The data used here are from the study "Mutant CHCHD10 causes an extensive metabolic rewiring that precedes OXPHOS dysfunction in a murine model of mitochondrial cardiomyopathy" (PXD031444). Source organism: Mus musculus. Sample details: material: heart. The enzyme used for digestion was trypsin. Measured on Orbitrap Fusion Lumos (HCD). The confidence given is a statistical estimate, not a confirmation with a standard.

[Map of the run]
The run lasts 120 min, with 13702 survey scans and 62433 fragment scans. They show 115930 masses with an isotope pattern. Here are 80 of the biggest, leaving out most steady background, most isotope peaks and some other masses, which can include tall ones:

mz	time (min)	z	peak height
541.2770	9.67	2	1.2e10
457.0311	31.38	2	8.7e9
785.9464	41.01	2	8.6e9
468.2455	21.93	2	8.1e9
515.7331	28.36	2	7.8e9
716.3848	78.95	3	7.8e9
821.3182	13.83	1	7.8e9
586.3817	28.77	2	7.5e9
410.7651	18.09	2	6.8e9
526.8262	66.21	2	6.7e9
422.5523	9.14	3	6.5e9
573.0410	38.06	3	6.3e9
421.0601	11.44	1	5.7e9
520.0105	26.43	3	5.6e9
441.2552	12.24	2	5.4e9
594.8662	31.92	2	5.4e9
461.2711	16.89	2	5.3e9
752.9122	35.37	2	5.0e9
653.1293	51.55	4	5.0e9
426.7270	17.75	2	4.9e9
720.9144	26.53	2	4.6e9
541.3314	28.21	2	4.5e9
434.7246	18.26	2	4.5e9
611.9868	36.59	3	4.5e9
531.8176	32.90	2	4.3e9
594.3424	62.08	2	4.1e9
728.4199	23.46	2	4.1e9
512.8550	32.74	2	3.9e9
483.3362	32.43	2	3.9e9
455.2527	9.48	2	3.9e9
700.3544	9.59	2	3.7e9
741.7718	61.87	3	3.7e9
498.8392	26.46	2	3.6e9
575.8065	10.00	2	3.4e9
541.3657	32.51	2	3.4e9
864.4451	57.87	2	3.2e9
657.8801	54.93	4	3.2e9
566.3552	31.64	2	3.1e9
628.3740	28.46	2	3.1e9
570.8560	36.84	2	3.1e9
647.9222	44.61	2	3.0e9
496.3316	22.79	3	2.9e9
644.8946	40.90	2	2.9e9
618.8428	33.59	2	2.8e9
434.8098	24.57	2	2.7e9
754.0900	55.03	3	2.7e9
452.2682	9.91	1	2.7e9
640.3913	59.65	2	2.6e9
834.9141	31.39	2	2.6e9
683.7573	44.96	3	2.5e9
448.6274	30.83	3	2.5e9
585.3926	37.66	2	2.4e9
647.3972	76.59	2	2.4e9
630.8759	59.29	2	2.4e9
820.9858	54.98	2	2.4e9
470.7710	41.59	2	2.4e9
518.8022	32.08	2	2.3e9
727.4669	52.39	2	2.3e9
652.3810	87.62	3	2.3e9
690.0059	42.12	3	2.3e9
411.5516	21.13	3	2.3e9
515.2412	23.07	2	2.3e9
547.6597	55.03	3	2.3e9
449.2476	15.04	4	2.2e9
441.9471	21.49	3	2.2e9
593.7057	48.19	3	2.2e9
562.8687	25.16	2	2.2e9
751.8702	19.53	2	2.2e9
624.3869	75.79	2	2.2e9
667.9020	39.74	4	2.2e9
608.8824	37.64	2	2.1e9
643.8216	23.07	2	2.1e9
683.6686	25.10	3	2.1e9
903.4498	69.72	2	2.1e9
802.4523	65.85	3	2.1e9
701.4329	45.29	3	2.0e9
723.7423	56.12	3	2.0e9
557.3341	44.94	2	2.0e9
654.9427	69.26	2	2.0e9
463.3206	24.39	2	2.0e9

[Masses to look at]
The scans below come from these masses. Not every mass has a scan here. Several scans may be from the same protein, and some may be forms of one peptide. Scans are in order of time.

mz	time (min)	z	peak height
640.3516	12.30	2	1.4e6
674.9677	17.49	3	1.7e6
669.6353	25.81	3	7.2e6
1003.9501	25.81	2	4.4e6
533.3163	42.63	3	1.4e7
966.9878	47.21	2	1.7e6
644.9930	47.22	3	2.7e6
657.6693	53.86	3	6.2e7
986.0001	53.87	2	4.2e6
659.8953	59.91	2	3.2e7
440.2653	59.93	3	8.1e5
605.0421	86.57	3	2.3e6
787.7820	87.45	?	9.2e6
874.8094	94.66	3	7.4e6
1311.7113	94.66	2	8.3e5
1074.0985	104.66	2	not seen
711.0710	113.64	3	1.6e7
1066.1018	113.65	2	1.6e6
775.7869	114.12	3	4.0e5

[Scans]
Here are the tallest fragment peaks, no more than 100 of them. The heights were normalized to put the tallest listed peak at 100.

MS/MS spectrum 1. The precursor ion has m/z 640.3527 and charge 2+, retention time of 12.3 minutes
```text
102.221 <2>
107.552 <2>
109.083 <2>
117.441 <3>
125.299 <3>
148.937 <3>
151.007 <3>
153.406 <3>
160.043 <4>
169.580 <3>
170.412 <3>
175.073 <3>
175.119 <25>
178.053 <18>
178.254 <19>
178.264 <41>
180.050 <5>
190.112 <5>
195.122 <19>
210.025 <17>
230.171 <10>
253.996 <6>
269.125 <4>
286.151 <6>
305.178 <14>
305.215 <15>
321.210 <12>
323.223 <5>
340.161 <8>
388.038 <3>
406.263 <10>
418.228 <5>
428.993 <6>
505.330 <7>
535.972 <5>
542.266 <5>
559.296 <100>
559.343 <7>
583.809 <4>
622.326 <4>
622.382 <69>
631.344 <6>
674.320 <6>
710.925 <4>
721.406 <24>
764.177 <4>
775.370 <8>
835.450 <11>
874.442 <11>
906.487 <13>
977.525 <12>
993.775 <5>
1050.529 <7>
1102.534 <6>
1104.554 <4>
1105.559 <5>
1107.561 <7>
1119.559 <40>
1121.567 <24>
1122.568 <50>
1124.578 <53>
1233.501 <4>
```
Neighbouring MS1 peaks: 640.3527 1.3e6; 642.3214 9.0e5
Fragment assignments:
- 175.119: y1
- 559.296: y6
- 674.320: y7
- 775.370: y8
- 874.442: y9
- 406.263: b1
- 505.330: b2
- 721.406: b4
- 835.450: b6
- 906.487: b7
- 977.525: b8
- 286.151: y2-NH3
- 542.266: y6-NH3
- 631.344: prec-H2O++
- 305.215: intact tag
ID: [TMTpro]-TVTDGGAAQR [99%]
Protein: Neurabin-1 (Ppp1r9a, H3BJD6)

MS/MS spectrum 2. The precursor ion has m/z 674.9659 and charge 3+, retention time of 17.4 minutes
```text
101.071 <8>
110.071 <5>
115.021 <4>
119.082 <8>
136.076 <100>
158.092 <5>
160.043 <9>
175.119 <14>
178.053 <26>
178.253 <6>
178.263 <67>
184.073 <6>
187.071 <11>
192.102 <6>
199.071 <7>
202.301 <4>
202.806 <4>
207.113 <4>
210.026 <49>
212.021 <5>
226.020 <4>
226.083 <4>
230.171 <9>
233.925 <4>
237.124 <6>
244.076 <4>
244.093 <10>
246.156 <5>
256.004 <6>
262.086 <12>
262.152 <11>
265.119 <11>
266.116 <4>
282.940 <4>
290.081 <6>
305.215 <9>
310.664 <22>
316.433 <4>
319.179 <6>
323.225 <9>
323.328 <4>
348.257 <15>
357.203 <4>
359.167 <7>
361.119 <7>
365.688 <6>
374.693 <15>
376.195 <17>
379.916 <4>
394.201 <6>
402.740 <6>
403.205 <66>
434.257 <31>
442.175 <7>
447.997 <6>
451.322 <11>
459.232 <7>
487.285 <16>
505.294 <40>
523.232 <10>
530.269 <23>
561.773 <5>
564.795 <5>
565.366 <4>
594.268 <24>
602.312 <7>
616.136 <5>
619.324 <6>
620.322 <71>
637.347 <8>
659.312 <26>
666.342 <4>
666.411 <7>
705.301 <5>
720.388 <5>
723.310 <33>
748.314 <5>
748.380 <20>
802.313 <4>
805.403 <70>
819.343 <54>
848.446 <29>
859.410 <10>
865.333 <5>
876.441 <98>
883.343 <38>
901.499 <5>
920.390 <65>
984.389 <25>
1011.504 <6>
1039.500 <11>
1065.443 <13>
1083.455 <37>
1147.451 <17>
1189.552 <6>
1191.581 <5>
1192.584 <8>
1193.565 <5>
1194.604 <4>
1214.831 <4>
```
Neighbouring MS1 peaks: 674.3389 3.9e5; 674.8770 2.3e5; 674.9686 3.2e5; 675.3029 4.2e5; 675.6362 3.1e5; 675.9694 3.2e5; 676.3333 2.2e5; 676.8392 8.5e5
Fragment assignments:
- 175.119: y1
- 262.152: y2
- 376.195: y3
- 523.232: y4
- 594.268: y5
- 723.310: y6
- 883.343: y7
- 442.175: y7++
- 984.389: y8
- 1147.451: y9
- 434.257: b1
- 505.294: b2
- 620.322: b3
- 748.380: b4
- 805.403: b5
- 876.441: b6
- 1039.500: b7
- 158.092: y1-NH3
- 359.167: y3-NH3
- 459.232: y4-CH4SO
- 530.269: y5-CH4SO
- 659.312: y6-CH4SO
- 705.301: y6-H2O
- 819.343: y7-CH4SO
- 865.333: y7-H2O
- 920.390: y8-CH4SO
- 1083.455: y9-CH4SO
- 487.285: b2-H2O
- 602.312: b3-H2O
- 859.410: b6-NH3
- 720.388: a4
- 848.446: a6
- 1011.504: a7
- 187.071: AD internal
- 237.124: YT-CO internal
- 244.076: TC[Carbamidomethyl]-H2O internal
- 244.093: DQ internal
- 262.086: TC[Carbamidomethyl] internal
- 265.119: YT internal
- 290.081: C[Carbamidomethyl]E internal
- 361.119: C[Carbamidomethyl]EA internal
- 101.071: immonium Q
- 136.076: immonium Y
- 305.215: intact tag
ID: [TMTpro]-EADQGAYTC[Carbamidomethyl]EAM[Oxidation]NSR [99%]
Protein: Basement membrane-specific heparan sulfate proteoglycan core protein (Hspg2, Q05793)

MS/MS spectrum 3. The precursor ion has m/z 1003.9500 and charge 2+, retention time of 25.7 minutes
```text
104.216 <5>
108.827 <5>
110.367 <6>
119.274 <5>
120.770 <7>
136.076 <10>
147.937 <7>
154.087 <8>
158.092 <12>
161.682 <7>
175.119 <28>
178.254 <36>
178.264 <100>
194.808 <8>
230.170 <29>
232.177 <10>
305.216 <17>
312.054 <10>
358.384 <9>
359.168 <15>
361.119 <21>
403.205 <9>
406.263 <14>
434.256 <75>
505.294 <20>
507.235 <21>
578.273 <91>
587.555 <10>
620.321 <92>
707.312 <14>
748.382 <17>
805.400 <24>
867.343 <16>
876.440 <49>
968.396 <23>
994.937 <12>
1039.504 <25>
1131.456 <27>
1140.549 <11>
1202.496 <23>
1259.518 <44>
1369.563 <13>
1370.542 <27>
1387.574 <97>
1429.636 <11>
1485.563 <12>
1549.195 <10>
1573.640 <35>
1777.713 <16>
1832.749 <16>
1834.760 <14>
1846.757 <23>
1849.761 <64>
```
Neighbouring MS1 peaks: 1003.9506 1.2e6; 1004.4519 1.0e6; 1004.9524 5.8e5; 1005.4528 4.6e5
Against scan 2, the neutral mass is about 15.99 Da lighter. Shared peaks include that scan's b1, b2, b3, b4, b5, b6, b7 and y1. Moved by the same mass: scan 2's y4 to 507.235, y5 to 578.273, y6 to 707.312, y7 to 867.343, y8 to 968.396.
Fragment assignments:
- 175.119: y1
- 507.235: y4
- 578.273: y5
- 707.312: y6
- 867.343: y7
- 968.396: y8
- 1131.456: y9
- 1202.496: y10
- 1259.518: y11
- 1387.574: y12
- 1573.640: y14
- 434.256: b1
- 505.294: b2
- 620.321: b3
- 748.382: b4
- 805.400: b5
- 876.440: b6
- 1039.504: b7
- 1140.549: b8
- 1429.636: b10
- 158.092: y1-NH3
- 359.168: y3-NH3
- 1369.563: y12-H2O
- 1370.542: y12-NH3
- 1485.563: y13-NH3
- 406.263: a1
- 994.937: prec-H2O++
- 361.119: C[Carbamidomethyl]EA internal
- 136.076: immonium Y
- 305.216: intact tag
ID: [TMTpro]-EADQGAYTC[Carbamidomethyl]EAMNSR [99%]
Protein: Basement membrane-specific heparan sulfate proteoglycan core protein (Hspg2, Q05793)

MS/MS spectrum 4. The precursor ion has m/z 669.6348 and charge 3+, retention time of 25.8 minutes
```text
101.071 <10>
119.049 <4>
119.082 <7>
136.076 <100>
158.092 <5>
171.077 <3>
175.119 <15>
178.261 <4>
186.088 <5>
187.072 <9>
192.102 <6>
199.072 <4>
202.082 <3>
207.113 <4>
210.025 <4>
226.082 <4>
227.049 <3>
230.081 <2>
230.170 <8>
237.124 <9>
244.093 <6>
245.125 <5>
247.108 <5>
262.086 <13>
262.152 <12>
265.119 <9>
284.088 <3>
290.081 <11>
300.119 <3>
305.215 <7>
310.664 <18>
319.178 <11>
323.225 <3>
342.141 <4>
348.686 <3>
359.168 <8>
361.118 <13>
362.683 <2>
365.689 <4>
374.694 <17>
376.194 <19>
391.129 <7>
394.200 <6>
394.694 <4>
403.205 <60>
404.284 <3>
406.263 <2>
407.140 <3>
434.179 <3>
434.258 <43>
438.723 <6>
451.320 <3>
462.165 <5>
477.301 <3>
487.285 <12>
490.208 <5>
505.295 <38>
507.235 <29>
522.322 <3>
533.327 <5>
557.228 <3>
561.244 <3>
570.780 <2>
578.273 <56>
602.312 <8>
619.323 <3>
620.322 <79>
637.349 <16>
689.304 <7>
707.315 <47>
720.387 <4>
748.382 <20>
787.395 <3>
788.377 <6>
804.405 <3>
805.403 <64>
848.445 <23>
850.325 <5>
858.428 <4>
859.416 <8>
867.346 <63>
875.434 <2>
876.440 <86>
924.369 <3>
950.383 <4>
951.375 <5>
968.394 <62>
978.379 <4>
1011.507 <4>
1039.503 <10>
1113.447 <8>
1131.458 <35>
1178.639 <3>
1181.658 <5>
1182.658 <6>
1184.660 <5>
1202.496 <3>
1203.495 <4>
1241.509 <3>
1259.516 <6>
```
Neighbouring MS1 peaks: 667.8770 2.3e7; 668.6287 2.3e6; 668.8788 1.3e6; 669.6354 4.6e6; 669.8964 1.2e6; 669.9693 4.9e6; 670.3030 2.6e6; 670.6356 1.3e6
Same neutral mass as scan 3, at another charge and at about the same time. Recurring here: that scan's y4, y5, y6, y7, y8, y9, y10 and y11.
Fragment assignments:
- 175.119: y1
- 262.152: y2
- 376.194: y3
- 507.235: y4
- 578.273: y5
- 707.315: y6
- 867.346: y7
- 434.179: y7++
- 968.394: y8
- 1131.458: y9
- 1202.496: y10
- 1259.516: y11
- 434.258: b1
- 505.295: b2
- 620.322: b3
- 748.382: b4
- 805.403: b5
- 876.440: b6
- 1039.503: b7
- 158.092: y1-NH3
- 245.125: y2-NH3
- 359.168: y3-NH3
- 490.208: y4-NH3
- 561.244: y5-NH3
- 689.304: y6-H2O
- 850.325: y7-NH3
- 950.383: y8-H2O
- 951.375: y8-NH3
- 1113.447: y9-H2O
- 557.228: y9-H2O++
- 1241.509: y11-H2O
- 487.285: b2-H2O
- 602.312: b3-H2O
- 787.395: b5-H2O
- 788.377: b5-NH3
- 858.428: b6-H2O
- 859.416: b6-NH3
- 406.263: a1
- 477.301: a2
- 720.387: a4
- 848.445: a6
- 1011.507: a7
- 186.088: QG internal
- 187.072: AD internal
- 202.082: NS internal
- 237.124: YT-CO internal
- 244.093: DQ internal
- 247.108: YT-H2O internal
- 262.086: TC[Carbamidomethyl] internal
- 265.119: YT internal
- 290.081: C[Carbamidomethyl]E internal
- 361.118: C[Carbamidomethyl]EA internal
- 391.129: TC[Carbamidomethyl]E internal
- 462.165: TC[Carbamidomethyl]EA internal
- 101.071: immonium Q
- 136.076: immonium Y
- 305.215: intact tag
- 1203.495: y10 isotope
ID: [TMTpro]-EADQGAYTC[Carbamidomethyl]EAMNSR [99%]
Protein: Basement membrane-specific heparan sulfate proteoglycan core protein (Hspg2, Q05793)

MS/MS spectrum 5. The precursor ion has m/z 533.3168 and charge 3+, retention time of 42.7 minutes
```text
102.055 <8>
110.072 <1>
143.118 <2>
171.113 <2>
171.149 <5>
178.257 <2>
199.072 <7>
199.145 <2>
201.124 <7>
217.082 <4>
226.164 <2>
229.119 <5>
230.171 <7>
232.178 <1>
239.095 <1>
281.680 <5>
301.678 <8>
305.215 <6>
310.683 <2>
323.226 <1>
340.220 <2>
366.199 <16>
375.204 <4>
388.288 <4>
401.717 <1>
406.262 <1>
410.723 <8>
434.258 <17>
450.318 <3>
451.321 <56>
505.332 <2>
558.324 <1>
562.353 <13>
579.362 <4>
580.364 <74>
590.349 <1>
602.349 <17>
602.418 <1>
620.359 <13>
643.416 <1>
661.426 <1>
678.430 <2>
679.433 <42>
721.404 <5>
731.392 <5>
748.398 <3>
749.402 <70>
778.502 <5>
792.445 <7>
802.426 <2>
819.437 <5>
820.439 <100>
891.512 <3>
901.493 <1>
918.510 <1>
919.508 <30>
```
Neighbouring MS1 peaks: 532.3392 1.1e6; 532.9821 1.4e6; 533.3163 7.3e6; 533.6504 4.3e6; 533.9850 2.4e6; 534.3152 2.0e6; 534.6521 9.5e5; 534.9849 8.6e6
Fragment assignments:
- 451.321: y1
- 226.164: y1++
- 580.364: y2
- 679.433: y3
- 340.220: y3++
- 778.502: y4
- 434.258: b1
- 620.359: b3
- 749.402: b4
- 820.439: b5
- 919.508: b6
- 562.353: y2-H2O
- 281.680: y2-H2O++
- 661.426: y3-H2O
- 602.349: b3-H2O
- 731.392: b4-H2O
- 802.426: b5-H2O
- 901.493: b6-H2O
- 406.262: a1
- 505.332: a2
- 721.404: a4
- 792.445: a5
- 891.512: a6
- 143.118: AV-CO internal
- 171.113: AV internal
- 171.149: VV-CO internal
- 199.072: SE-H2O internal
- 199.145: VV internal
- 201.124: VE-CO internal
- 217.082: SE internal
- 229.119: VE internal
- 102.055: immonium E
- 305.215: intact tag
ID: [TMTpro]-EVSEAVVEK[TMTpro] [99%]
Protein: Basement membrane-specific heparan sulfate proteoglycan core protein (Hspg2, Q05793)

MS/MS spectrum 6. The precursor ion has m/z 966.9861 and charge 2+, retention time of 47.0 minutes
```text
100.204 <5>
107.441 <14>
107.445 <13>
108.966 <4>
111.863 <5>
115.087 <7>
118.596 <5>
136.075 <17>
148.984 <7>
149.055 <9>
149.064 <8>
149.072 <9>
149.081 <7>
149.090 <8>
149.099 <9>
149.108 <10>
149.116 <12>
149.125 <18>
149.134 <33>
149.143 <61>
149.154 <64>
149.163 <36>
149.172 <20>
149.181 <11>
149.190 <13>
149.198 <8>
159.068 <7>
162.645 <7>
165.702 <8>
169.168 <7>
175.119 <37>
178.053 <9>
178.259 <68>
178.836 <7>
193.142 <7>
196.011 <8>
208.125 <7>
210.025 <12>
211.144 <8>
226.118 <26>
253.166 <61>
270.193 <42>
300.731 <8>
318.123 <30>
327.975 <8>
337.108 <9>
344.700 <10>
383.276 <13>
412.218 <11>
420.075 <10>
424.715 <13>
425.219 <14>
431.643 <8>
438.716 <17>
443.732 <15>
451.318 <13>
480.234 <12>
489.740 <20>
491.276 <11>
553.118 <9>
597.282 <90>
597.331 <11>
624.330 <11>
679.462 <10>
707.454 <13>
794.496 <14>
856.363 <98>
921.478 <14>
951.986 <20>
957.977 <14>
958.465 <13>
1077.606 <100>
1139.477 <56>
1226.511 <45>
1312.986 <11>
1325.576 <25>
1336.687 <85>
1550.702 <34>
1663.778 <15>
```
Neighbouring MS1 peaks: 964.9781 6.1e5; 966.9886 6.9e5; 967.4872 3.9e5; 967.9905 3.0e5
Fragment assignments:
- 175.119: y1
- 597.282: y4
- 856.363: y7
- 1139.477: y10
- 1226.511: y11
- 1325.576: y12
- 1550.702: y14
- 1663.778: y15
- 270.193: b2
- 383.276: b3
- 707.454: b6
- 794.496: b7
- 1077.606: b10
- 1336.687: b13
- 318.123: y2-NH3
- 253.166: b2-NH3
- 679.462: a6
- 957.977: prec-H2O++
- 958.465: prec-NH3++
- 211.144: LP internal
- 226.118: PQ internal
- 412.218: PQVS internal
- 136.075: immonium Y
ID: LRLPQVSPADSGDYVC[Carbamidomethyl]R [99%]
Protein: a variant or close relative of Basement membrane-specific heparan sulfate proteoglycan core protein (Hspg2, Q05793)

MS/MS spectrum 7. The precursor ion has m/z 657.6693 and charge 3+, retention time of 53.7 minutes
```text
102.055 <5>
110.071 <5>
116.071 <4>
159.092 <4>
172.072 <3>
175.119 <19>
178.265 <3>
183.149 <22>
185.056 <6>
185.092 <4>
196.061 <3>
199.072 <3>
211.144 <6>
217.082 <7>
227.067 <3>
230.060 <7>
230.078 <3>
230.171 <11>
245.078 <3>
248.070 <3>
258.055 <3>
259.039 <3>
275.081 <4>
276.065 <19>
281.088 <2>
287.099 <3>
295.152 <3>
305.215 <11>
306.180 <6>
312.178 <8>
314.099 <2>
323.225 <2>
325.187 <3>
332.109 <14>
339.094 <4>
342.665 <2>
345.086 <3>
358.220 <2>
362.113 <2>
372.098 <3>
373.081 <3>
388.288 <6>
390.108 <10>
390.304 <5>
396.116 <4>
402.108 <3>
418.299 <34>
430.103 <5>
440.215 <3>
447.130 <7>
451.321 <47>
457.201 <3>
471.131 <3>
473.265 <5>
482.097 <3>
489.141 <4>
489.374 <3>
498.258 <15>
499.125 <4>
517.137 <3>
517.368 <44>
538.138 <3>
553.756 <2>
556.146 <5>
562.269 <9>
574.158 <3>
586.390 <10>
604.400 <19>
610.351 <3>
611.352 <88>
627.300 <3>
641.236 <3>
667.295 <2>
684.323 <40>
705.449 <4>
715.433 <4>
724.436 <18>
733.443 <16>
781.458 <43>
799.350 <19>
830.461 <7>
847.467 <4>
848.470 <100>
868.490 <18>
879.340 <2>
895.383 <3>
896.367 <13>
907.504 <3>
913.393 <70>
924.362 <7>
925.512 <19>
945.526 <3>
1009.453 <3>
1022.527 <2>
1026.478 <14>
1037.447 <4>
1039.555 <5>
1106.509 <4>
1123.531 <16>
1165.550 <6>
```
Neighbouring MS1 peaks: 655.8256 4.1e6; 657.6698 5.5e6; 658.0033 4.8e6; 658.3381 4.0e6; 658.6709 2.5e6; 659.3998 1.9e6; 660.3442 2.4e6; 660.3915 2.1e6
Fragment assignments:
- 175.119: y1
- 312.178: y2
- 498.258: y3
- 627.300: y4
- 684.323: y5
- 342.665: y5++
- 799.350: y6
- 913.393: y7
- 457.201: y7++
- 1026.478: y8
- 1123.531: y9
- 562.269: y9++
- 418.299: b1
- 517.368: b2
- 604.400: b3
- 733.443: b4
- 848.470: b5
- 945.526: b6
- 295.152: y2-NH3
- 667.295: y5-NH3
- 895.383: y7-H2O
- 896.367: y7-NH3
- 1009.453: y8-NH3
- 1106.509: y9-NH3
- 553.756: y9-NH3++
- 586.390: b3-H2O
- 715.433: b4-H2O
- 830.461: b5-H2O
- 390.304: a1
- 489.374: a2
- 705.449: a4
- 183.149: PI-CO internal
- 199.072: SE-H2O internal
- 211.144: PI internal
- 217.082: SE internal
- 227.067: ED-H2O internal
- 230.078: ND internal
- 245.078: ED internal
- 287.099: NDG internal
- 314.099: SED-H2O internal
- 325.187: PIN internal
- 332.109: SED internal
- 440.215: DPIN internal
- 102.055: immonium E
- 110.071: immonium H
- 159.092: immonium W
- 305.215: intact tag
ID: [TMTpro]-LVSEDPINDGEWHR [99%]
Protein: a variant or close relative of Basement membrane-specific heparan sulfate proteoglycan core protein (Hspg2, Q05793)

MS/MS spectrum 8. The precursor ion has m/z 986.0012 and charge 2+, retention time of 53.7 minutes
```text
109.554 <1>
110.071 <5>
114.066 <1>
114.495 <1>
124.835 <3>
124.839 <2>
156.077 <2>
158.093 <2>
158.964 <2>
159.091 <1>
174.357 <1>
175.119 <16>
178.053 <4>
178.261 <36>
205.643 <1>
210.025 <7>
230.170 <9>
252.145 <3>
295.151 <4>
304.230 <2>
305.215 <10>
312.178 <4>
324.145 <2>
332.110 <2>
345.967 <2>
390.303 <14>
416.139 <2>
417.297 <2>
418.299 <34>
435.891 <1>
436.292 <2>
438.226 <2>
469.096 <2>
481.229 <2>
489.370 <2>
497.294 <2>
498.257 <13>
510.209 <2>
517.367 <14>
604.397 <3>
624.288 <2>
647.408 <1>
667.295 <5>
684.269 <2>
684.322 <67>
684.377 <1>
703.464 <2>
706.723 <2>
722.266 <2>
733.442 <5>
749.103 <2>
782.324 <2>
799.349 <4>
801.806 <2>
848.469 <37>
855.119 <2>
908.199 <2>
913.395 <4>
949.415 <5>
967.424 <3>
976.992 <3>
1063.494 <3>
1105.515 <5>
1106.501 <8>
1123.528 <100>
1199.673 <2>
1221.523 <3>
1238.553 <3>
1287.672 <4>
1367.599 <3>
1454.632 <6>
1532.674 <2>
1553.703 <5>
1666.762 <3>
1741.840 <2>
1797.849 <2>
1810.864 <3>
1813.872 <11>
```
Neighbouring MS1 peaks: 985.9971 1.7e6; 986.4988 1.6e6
Same neutral mass as scan 7, at another charge and at about the same time. Recurring here: scan 7's b5, y1, y2, y3, y5, y6, y7 and y9.
Fragment assignments:
- 175.119: y1
- 312.178: y2
- 498.257: y3
- 684.322: y5
- 799.349: y6
- 913.395: y7
- 1123.528: y9
- 1238.553: y10
- 1367.599: y11
- 1454.632: y12
- 1553.703: y13
- 418.299: b1
- 517.367: b2
- 604.397: b3
- 733.442: b4
- 848.469: b5
- 1287.672: b9
- 158.093: y1-NH3
- 295.151: y2-NH3
- 481.229: y3-NH3
- 667.295: y5-NH3
- 782.324: y6-NH3
- 1105.515: y9-H2O
- 1106.501: y9-NH3
- 1221.523: y10-NH3
- 390.303: a1
- 489.370: a2
- 976.992: prec-H2O++
- 324.145: WH internal
- 332.110: SED internal
- 416.139: NDGE internal
- 510.209: GEWH internal
- 110.071: immonium H
- 159.091: immonium W
- 305.215: intact tag
ID: [TMTpro]-LVSEDPINDGEWHR [99%]
Protein: a variant or close relative of Basement membrane-specific heparan sulfate proteoglycan core protein (Hspg2, Q05793)

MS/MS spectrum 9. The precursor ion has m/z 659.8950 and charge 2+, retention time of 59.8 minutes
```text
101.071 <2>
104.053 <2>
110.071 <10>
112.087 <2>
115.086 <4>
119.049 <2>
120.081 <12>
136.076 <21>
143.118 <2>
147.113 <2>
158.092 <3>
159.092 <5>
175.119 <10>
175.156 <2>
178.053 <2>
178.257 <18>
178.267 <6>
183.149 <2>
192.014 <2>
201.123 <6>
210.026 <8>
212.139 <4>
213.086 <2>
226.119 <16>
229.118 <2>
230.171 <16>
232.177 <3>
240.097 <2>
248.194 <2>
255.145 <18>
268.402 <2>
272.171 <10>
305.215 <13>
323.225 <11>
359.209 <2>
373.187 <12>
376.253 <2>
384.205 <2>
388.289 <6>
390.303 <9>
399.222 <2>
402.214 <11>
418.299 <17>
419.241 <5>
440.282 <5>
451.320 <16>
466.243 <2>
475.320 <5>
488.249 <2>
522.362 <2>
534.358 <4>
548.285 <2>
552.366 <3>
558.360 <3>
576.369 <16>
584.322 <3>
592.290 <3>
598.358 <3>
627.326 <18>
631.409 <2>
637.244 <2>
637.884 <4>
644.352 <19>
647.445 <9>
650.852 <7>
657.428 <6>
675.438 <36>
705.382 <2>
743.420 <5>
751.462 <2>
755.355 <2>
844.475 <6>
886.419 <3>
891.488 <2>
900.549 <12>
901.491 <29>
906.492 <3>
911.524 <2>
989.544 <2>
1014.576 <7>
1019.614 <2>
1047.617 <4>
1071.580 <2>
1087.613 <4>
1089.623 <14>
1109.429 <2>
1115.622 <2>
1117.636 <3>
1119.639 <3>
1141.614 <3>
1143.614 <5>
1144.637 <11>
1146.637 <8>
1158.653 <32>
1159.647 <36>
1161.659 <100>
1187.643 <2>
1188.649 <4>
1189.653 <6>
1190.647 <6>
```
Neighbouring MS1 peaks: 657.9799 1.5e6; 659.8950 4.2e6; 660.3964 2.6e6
Fragment assignments:
- 175.119: y1
- 272.171: y2
- 419.241: y3
- 644.352: y5
- 743.420: y6
- 844.475: y7
- 901.491: y8
- 418.299: b1
- 475.320: b2
- 576.369: b3
- 675.438: b4
- 900.549: b6
- 1047.617: b7
- 158.092: y1-NH3
- 255.145: y2-NH3
- 402.214: y3-NH3
- 627.326: y5-NH3
- 558.360: b3-H2O
- 657.428: b4-H2O
- 390.303: a1
- 647.445: a4
- 373.187: PQF internal
- 101.071: immonium Q
- 112.087: immonium R-NH3
- 120.081: immonium F
- 305.215: intact tag
ID: [TMTpro]-LGTVPQFPR [99%]
Protein: Basement membrane-specific heparan sulfate proteoglycan core protein (Hspg2, Q05793)

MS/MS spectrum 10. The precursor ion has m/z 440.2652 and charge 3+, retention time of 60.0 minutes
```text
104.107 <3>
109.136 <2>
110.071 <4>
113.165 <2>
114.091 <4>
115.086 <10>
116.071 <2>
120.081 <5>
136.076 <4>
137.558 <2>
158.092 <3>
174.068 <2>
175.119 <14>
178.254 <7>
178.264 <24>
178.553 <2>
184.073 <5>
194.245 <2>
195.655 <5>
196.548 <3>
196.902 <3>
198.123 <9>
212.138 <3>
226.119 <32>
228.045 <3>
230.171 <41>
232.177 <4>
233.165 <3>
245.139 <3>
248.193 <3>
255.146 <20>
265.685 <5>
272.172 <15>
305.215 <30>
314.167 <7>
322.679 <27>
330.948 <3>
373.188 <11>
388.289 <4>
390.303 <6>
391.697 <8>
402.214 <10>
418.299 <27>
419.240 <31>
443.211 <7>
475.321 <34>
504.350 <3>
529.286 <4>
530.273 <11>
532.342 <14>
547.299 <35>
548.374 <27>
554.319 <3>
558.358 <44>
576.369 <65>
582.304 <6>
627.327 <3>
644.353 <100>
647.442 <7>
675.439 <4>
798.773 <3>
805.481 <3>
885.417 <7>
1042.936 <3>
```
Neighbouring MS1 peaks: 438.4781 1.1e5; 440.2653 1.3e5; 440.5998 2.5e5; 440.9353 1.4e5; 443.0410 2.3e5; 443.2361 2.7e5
Same neutral mass as scan 9, in a different charge state and at about the same time. Shared peaks include scan 9's b1, b2, b3, b4, y1, y2, y3 and y5.
Fragment assignments:
- 175.119: y1
- 272.172: y2
- 419.240: y3
- 547.299: y4
- 644.353: y5
- 322.679: y5++
- 418.299: b1
- 475.321: b2
- 576.369: b3
- 675.439: b4
- 158.092: y1-NH3
- 255.146: y2-NH3
- 402.214: y3-NH3
- 529.286: y4-H2O
- 530.273: y4-NH3
- 627.327: y5-NH3
- 314.167: y5-NH3++
- 558.358: b3-H2O
- 390.303: a1
- 548.374: a3
- 647.442: a4
- 198.123: PQ-CO internal
- 226.119: PQ internal
- 373.188: PQF internal
- 120.081: immonium F
- 305.215: intact tag
ID: [TMTpro]-LGTVPQFPR [99%]
Protein: Basement membrane-specific heparan sulfate proteoglycan core protein (Hspg2, Q05793)

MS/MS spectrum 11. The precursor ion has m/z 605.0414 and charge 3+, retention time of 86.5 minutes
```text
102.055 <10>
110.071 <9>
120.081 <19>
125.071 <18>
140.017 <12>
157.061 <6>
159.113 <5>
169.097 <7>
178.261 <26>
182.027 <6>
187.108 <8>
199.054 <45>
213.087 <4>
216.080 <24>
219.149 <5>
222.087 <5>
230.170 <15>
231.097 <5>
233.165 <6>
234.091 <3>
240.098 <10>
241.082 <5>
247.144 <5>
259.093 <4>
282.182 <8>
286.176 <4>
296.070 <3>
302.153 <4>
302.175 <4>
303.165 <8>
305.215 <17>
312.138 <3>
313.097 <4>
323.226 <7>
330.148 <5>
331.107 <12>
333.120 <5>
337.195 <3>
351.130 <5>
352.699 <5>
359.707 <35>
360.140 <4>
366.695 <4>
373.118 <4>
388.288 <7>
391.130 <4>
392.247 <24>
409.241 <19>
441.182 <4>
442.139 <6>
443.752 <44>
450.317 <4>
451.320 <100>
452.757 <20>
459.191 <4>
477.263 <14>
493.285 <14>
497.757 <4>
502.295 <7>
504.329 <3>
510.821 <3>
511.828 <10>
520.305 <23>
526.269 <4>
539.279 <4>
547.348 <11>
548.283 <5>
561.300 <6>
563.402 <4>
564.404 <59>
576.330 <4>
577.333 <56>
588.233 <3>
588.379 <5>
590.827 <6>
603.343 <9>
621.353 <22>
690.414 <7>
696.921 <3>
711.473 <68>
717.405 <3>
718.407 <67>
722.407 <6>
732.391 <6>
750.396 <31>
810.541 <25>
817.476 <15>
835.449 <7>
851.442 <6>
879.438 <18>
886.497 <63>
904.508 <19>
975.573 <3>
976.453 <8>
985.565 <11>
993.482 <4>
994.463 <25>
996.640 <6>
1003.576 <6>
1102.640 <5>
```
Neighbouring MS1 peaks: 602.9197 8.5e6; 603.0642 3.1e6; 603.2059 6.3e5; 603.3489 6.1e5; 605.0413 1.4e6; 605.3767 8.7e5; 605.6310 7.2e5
Fragment assignments:
- 451.320: y1
- 564.404: y2
- 711.473: y3
- 810.541: y4
- 996.640: y6
- 477.263: b2
- 718.407: b4
- 817.476: b5
- 904.508: b6
- 1003.576: b7
- 1102.640: b8
- 886.497: b6-H2O
- 985.565: b7-H2O
- 577.333: a3
- 690.414: a4
- 159.113: VS-CO internal
- 169.097: VS-H2O internal
- 187.108: VS internal
- 219.149: VF-CO internal
- 247.144: VF internal
- 286.176: VSV internal
- 120.081: immonium F
- 305.215: intact tag
ID: [TMTpro]-GDQIVSVVFIK[TMTpro] [99%]
Protein: Basement membrane-specific heparan sulfate proteoglycan core protein (Hspg2, Q05793)

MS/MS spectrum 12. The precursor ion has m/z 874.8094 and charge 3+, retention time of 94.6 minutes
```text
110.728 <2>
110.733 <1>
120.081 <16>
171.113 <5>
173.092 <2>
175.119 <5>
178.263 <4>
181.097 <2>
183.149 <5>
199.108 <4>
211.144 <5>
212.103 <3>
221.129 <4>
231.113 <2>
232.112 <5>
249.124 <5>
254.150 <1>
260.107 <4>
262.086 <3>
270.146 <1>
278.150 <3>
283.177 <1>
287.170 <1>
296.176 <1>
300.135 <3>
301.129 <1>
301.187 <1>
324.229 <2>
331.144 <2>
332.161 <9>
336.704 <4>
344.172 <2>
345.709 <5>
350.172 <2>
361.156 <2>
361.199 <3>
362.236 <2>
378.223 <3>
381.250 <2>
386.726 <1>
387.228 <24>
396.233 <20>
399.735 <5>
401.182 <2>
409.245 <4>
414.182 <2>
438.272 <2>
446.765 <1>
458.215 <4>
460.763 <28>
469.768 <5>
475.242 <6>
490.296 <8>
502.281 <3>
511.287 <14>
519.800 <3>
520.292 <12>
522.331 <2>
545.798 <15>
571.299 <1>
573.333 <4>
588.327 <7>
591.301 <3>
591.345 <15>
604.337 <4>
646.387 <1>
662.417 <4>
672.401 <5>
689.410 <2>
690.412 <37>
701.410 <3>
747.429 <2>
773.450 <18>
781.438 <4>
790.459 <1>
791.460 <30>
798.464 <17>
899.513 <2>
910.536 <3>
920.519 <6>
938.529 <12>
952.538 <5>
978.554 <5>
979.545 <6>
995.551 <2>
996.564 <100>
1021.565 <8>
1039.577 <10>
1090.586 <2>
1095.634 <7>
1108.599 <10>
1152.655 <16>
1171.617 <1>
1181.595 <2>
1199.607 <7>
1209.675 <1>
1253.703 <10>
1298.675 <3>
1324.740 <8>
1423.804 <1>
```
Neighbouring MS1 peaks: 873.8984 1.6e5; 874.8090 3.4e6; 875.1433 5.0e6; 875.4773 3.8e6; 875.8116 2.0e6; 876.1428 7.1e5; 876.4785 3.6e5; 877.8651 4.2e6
Fragment assignments:
- 175.119: y1
- 361.199: y2
- 475.242: y3
- 588.327: y4
- 701.410: y5
- 798.464: y6
- 399.735: y6++
- 899.513: y7
- 996.564: y8
- 1095.634: y9
- 1152.655: y10
- 1253.703: y11
- 1324.740: y12
- 1423.804: y13
- 362.236: b1
- 490.296: b2
- 591.345: b3
- 690.412: b4
- 791.460: b5
- 938.529: b6
- 1039.577: b7
- 1199.607: b8
- 1298.675: b9
- 344.172: y2-NH3
- 458.215: y3-NH3
- 571.299: y4-NH3
- 781.438: y6-NH3
- 978.554: y8-H2O
- 979.545: y8-NH3
- 573.333: b3-H2O
- 672.401: b4-H2O
- 773.450: b5-H2O
- 920.519: b6-H2O
- 1021.565: b7-H2O
- 1181.595: b8-H2O
- 662.417: a4
- 910.536: a6
- 1171.617: a8
- 171.113: VA internal
- 173.092: AT internal
- 181.097: PT-H2O internal
- 183.149: PI-CO internal
- 199.108: PT internal
- 211.144: PI internal
- 221.129: TF-CO internal
- 231.113: TF-H2O internal
- 232.112: C[Carbamidomethyl]V-CO internal
- 249.124: TF internal
- 254.150: GVP internal
- 260.107: C[Carbamidomethyl]V internal
- 262.086: TC[Carbamidomethyl] internal
- 301.129: NW internal
- 324.229: PII internal
- 331.144: C[Carbamidomethyl]VA internal
- 332.161: TFT-H2O internal
- 350.172: TFT internal
- 361.156: TC[Carbamidomethyl]V internal
- 409.245: PTPI internal
- 438.272: PIIN internal
- 522.331: PTPII internal
- 120.081: immonium F
ID: [TMTpro]-GQTVTFTC[Carbamidomethyl]VATGVPTPIINWR [99%]
Protein: Basement membrane-specific heparan sulfate proteoglycan core protein (Hspg2, Q05793)

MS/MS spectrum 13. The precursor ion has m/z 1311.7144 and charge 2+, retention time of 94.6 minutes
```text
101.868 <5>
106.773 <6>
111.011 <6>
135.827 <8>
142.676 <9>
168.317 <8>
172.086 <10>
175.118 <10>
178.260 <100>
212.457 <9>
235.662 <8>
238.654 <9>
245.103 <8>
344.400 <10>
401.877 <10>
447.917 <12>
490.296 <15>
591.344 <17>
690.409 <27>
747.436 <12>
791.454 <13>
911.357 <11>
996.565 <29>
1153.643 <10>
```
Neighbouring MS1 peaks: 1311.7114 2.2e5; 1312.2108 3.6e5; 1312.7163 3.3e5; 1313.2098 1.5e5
Same neutral mass as scan 12, at another charge and at about the same time. Shared peaks include scan 12's b2, b3, b4, b5, y1 and y8.
Fragment assignments:
- 175.118: y1
- 996.565: y8
- 490.296: b2
- 591.344: b3
- 690.409: b4
- 791.454: b5
ID: [TMTpro]-GQTVTFTC[Carbamidomethyl]VATGVPTPIINWR [90%]
Protein: Basement membrane-specific heparan sulfate proteoglycan core protein (Hspg2, Q05793)

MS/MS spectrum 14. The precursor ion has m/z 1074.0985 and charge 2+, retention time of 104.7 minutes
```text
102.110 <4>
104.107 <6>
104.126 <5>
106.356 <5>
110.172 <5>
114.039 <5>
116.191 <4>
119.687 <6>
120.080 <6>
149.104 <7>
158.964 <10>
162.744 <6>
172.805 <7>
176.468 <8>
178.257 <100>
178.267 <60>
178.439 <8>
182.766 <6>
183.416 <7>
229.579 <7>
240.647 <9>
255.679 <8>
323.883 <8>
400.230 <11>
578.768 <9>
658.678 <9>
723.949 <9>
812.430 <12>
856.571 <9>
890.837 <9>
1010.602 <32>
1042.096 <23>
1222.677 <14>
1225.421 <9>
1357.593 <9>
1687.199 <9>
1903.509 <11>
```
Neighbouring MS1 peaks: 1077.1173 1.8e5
Fragment assignments:
- 400.230: y3
- 1010.602: y9
- 1222.677: y11
- 812.430: b5
- 1042.096: prec-CH4SO++
- 120.080: immonium F
ID: [TMTpro]-GM[Oxidation]VFGIPDGVLELVPQR [90%]
Protein: Basement membrane-specific heparan sulfate proteoglycan core protein (Hspg2, Q05793)

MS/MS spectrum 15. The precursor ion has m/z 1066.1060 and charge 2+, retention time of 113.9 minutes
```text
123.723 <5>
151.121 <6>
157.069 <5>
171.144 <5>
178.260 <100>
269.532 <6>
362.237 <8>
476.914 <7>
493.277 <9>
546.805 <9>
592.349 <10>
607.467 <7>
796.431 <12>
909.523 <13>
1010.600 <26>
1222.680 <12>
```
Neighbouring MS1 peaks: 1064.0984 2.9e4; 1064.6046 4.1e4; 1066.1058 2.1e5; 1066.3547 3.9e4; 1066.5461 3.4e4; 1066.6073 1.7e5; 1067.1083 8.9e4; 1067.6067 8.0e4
Relative to scan 14, this peptide measures about 15.99 Da lighter. Recurring here: that scan's y9 and y11. Moved by the same mass: scan 14's b5 to 796.431.
Fragment assignments:
- 1010.600: y9
- 1222.680: y11
- 362.237: b1
- 493.277: b2
- 592.349: b3
- 796.431: b5
- 909.523: b6
ID: [TMTpro]-GMVFGIPDGVLELVPQR [90%]
Protein: Basement membrane-specific heparan sulfate proteoglycan core protein (Hspg2, Q05793)

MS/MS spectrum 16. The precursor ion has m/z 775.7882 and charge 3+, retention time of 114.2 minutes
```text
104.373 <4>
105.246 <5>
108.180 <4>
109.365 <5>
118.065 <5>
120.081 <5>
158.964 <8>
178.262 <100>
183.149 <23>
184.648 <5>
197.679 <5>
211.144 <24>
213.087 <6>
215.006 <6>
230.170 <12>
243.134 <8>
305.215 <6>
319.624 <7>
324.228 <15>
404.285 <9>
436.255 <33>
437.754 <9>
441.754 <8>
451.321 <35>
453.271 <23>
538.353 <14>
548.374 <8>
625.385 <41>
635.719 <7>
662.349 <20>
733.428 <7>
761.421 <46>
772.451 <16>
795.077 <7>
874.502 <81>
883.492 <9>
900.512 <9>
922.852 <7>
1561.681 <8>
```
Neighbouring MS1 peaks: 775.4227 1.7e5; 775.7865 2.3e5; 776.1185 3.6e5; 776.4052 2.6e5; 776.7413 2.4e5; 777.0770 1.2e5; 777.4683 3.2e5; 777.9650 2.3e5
Fragment assignments:
- 451.321: y1
- 538.353: y2
- 625.385: y3
- 772.451: y4
- 900.512: y5
- 436.255: b1
- 662.349: b3
- 761.421: b4
- 874.502: b5
- 883.492: y5-NH3
- 441.754: y5-H2O++
- 733.428: a4
- 183.149: IP-CO internal
- 211.144: IP internal
- 243.134: LE internal
- 324.228: IPI internal
- 453.271: PILE internal
- 120.081: immonium F
- 305.215: intact tag
ID: [TMTpro]-MPEVIPILEVQFSSK[TMTpro] [99%]
Protein: Synaptosomal-associated protein 47 (Snap47, Q8R570)

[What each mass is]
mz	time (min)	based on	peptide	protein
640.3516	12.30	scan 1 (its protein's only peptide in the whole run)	[TMTpro]-TVTDGGAAQR	Ppp1r9a (rests on one peptide)
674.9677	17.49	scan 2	[TMTpro]-EADQGAYTC[Carbamidomethyl]EAM[Oxidation]NSR	Hspg2
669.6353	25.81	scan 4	[TMTpro]-EADQGAYTC[Carbamidomethyl]EAMNSR	Hspg2
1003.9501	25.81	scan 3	[TMTpro]-EADQGAYTC[Carbamidomethyl]EAMNSR	Hspg2
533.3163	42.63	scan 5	[TMTpro]-EVSEAVVEK[TMTpro]	Hspg2
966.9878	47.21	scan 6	LRLPQVSPADSGDYVC[Carbamidomethyl]R	a variant or close relative of Hspg2
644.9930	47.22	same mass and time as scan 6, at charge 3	LRLPQVSPADSGDYVC[Carbamidomethyl]R	a variant or close relative of Hspg2
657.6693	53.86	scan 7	[TMTpro]-LVSEDPINDGEWHR	a variant or close relative of Hspg2
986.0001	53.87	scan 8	[TMTpro]-LVSEDPINDGEWHR	a variant or close relative of Hspg2
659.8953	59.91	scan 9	[TMTpro]-LGTVPQFPR	Hspg2
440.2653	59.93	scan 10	[TMTpro]-LGTVPQFPR	Hspg2
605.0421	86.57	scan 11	[TMTpro]-GDQIVSVVFIK[TMTpro]	Hspg2
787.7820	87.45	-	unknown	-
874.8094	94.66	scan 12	[TMTpro]-GQTVTFTC[Carbamidomethyl]VATGVPTPIINWR	Hspg2
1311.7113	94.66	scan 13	[TMTpro]-GQTVTFTC[Carbamidomethyl]VATGVPTPIINWR	Hspg2
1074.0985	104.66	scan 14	[TMTpro]-GM[Oxidation]VFGIPDGVLELVPQR	Hspg2
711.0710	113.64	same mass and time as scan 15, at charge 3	[TMTpro]-GMVFGIPDGVLELVPQR	Hspg2
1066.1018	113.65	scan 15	[TMTpro]-GMVFGIPDGVLELVPQR	Hspg2
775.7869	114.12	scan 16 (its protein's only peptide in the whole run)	[TMTpro]-MPEVIPILEVQFSSK[TMTpro]	Snap47 (rests on one peptide)

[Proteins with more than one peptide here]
- Scans 2, 3, 4, 5, 6, 7, 8, 9, 10, 11, 12, 13, 14 and 15: 8 peptides of Basement membrane-specific heparan sulfate proteoglycan core protein (Hspg2, Q05793) or of its close relatives.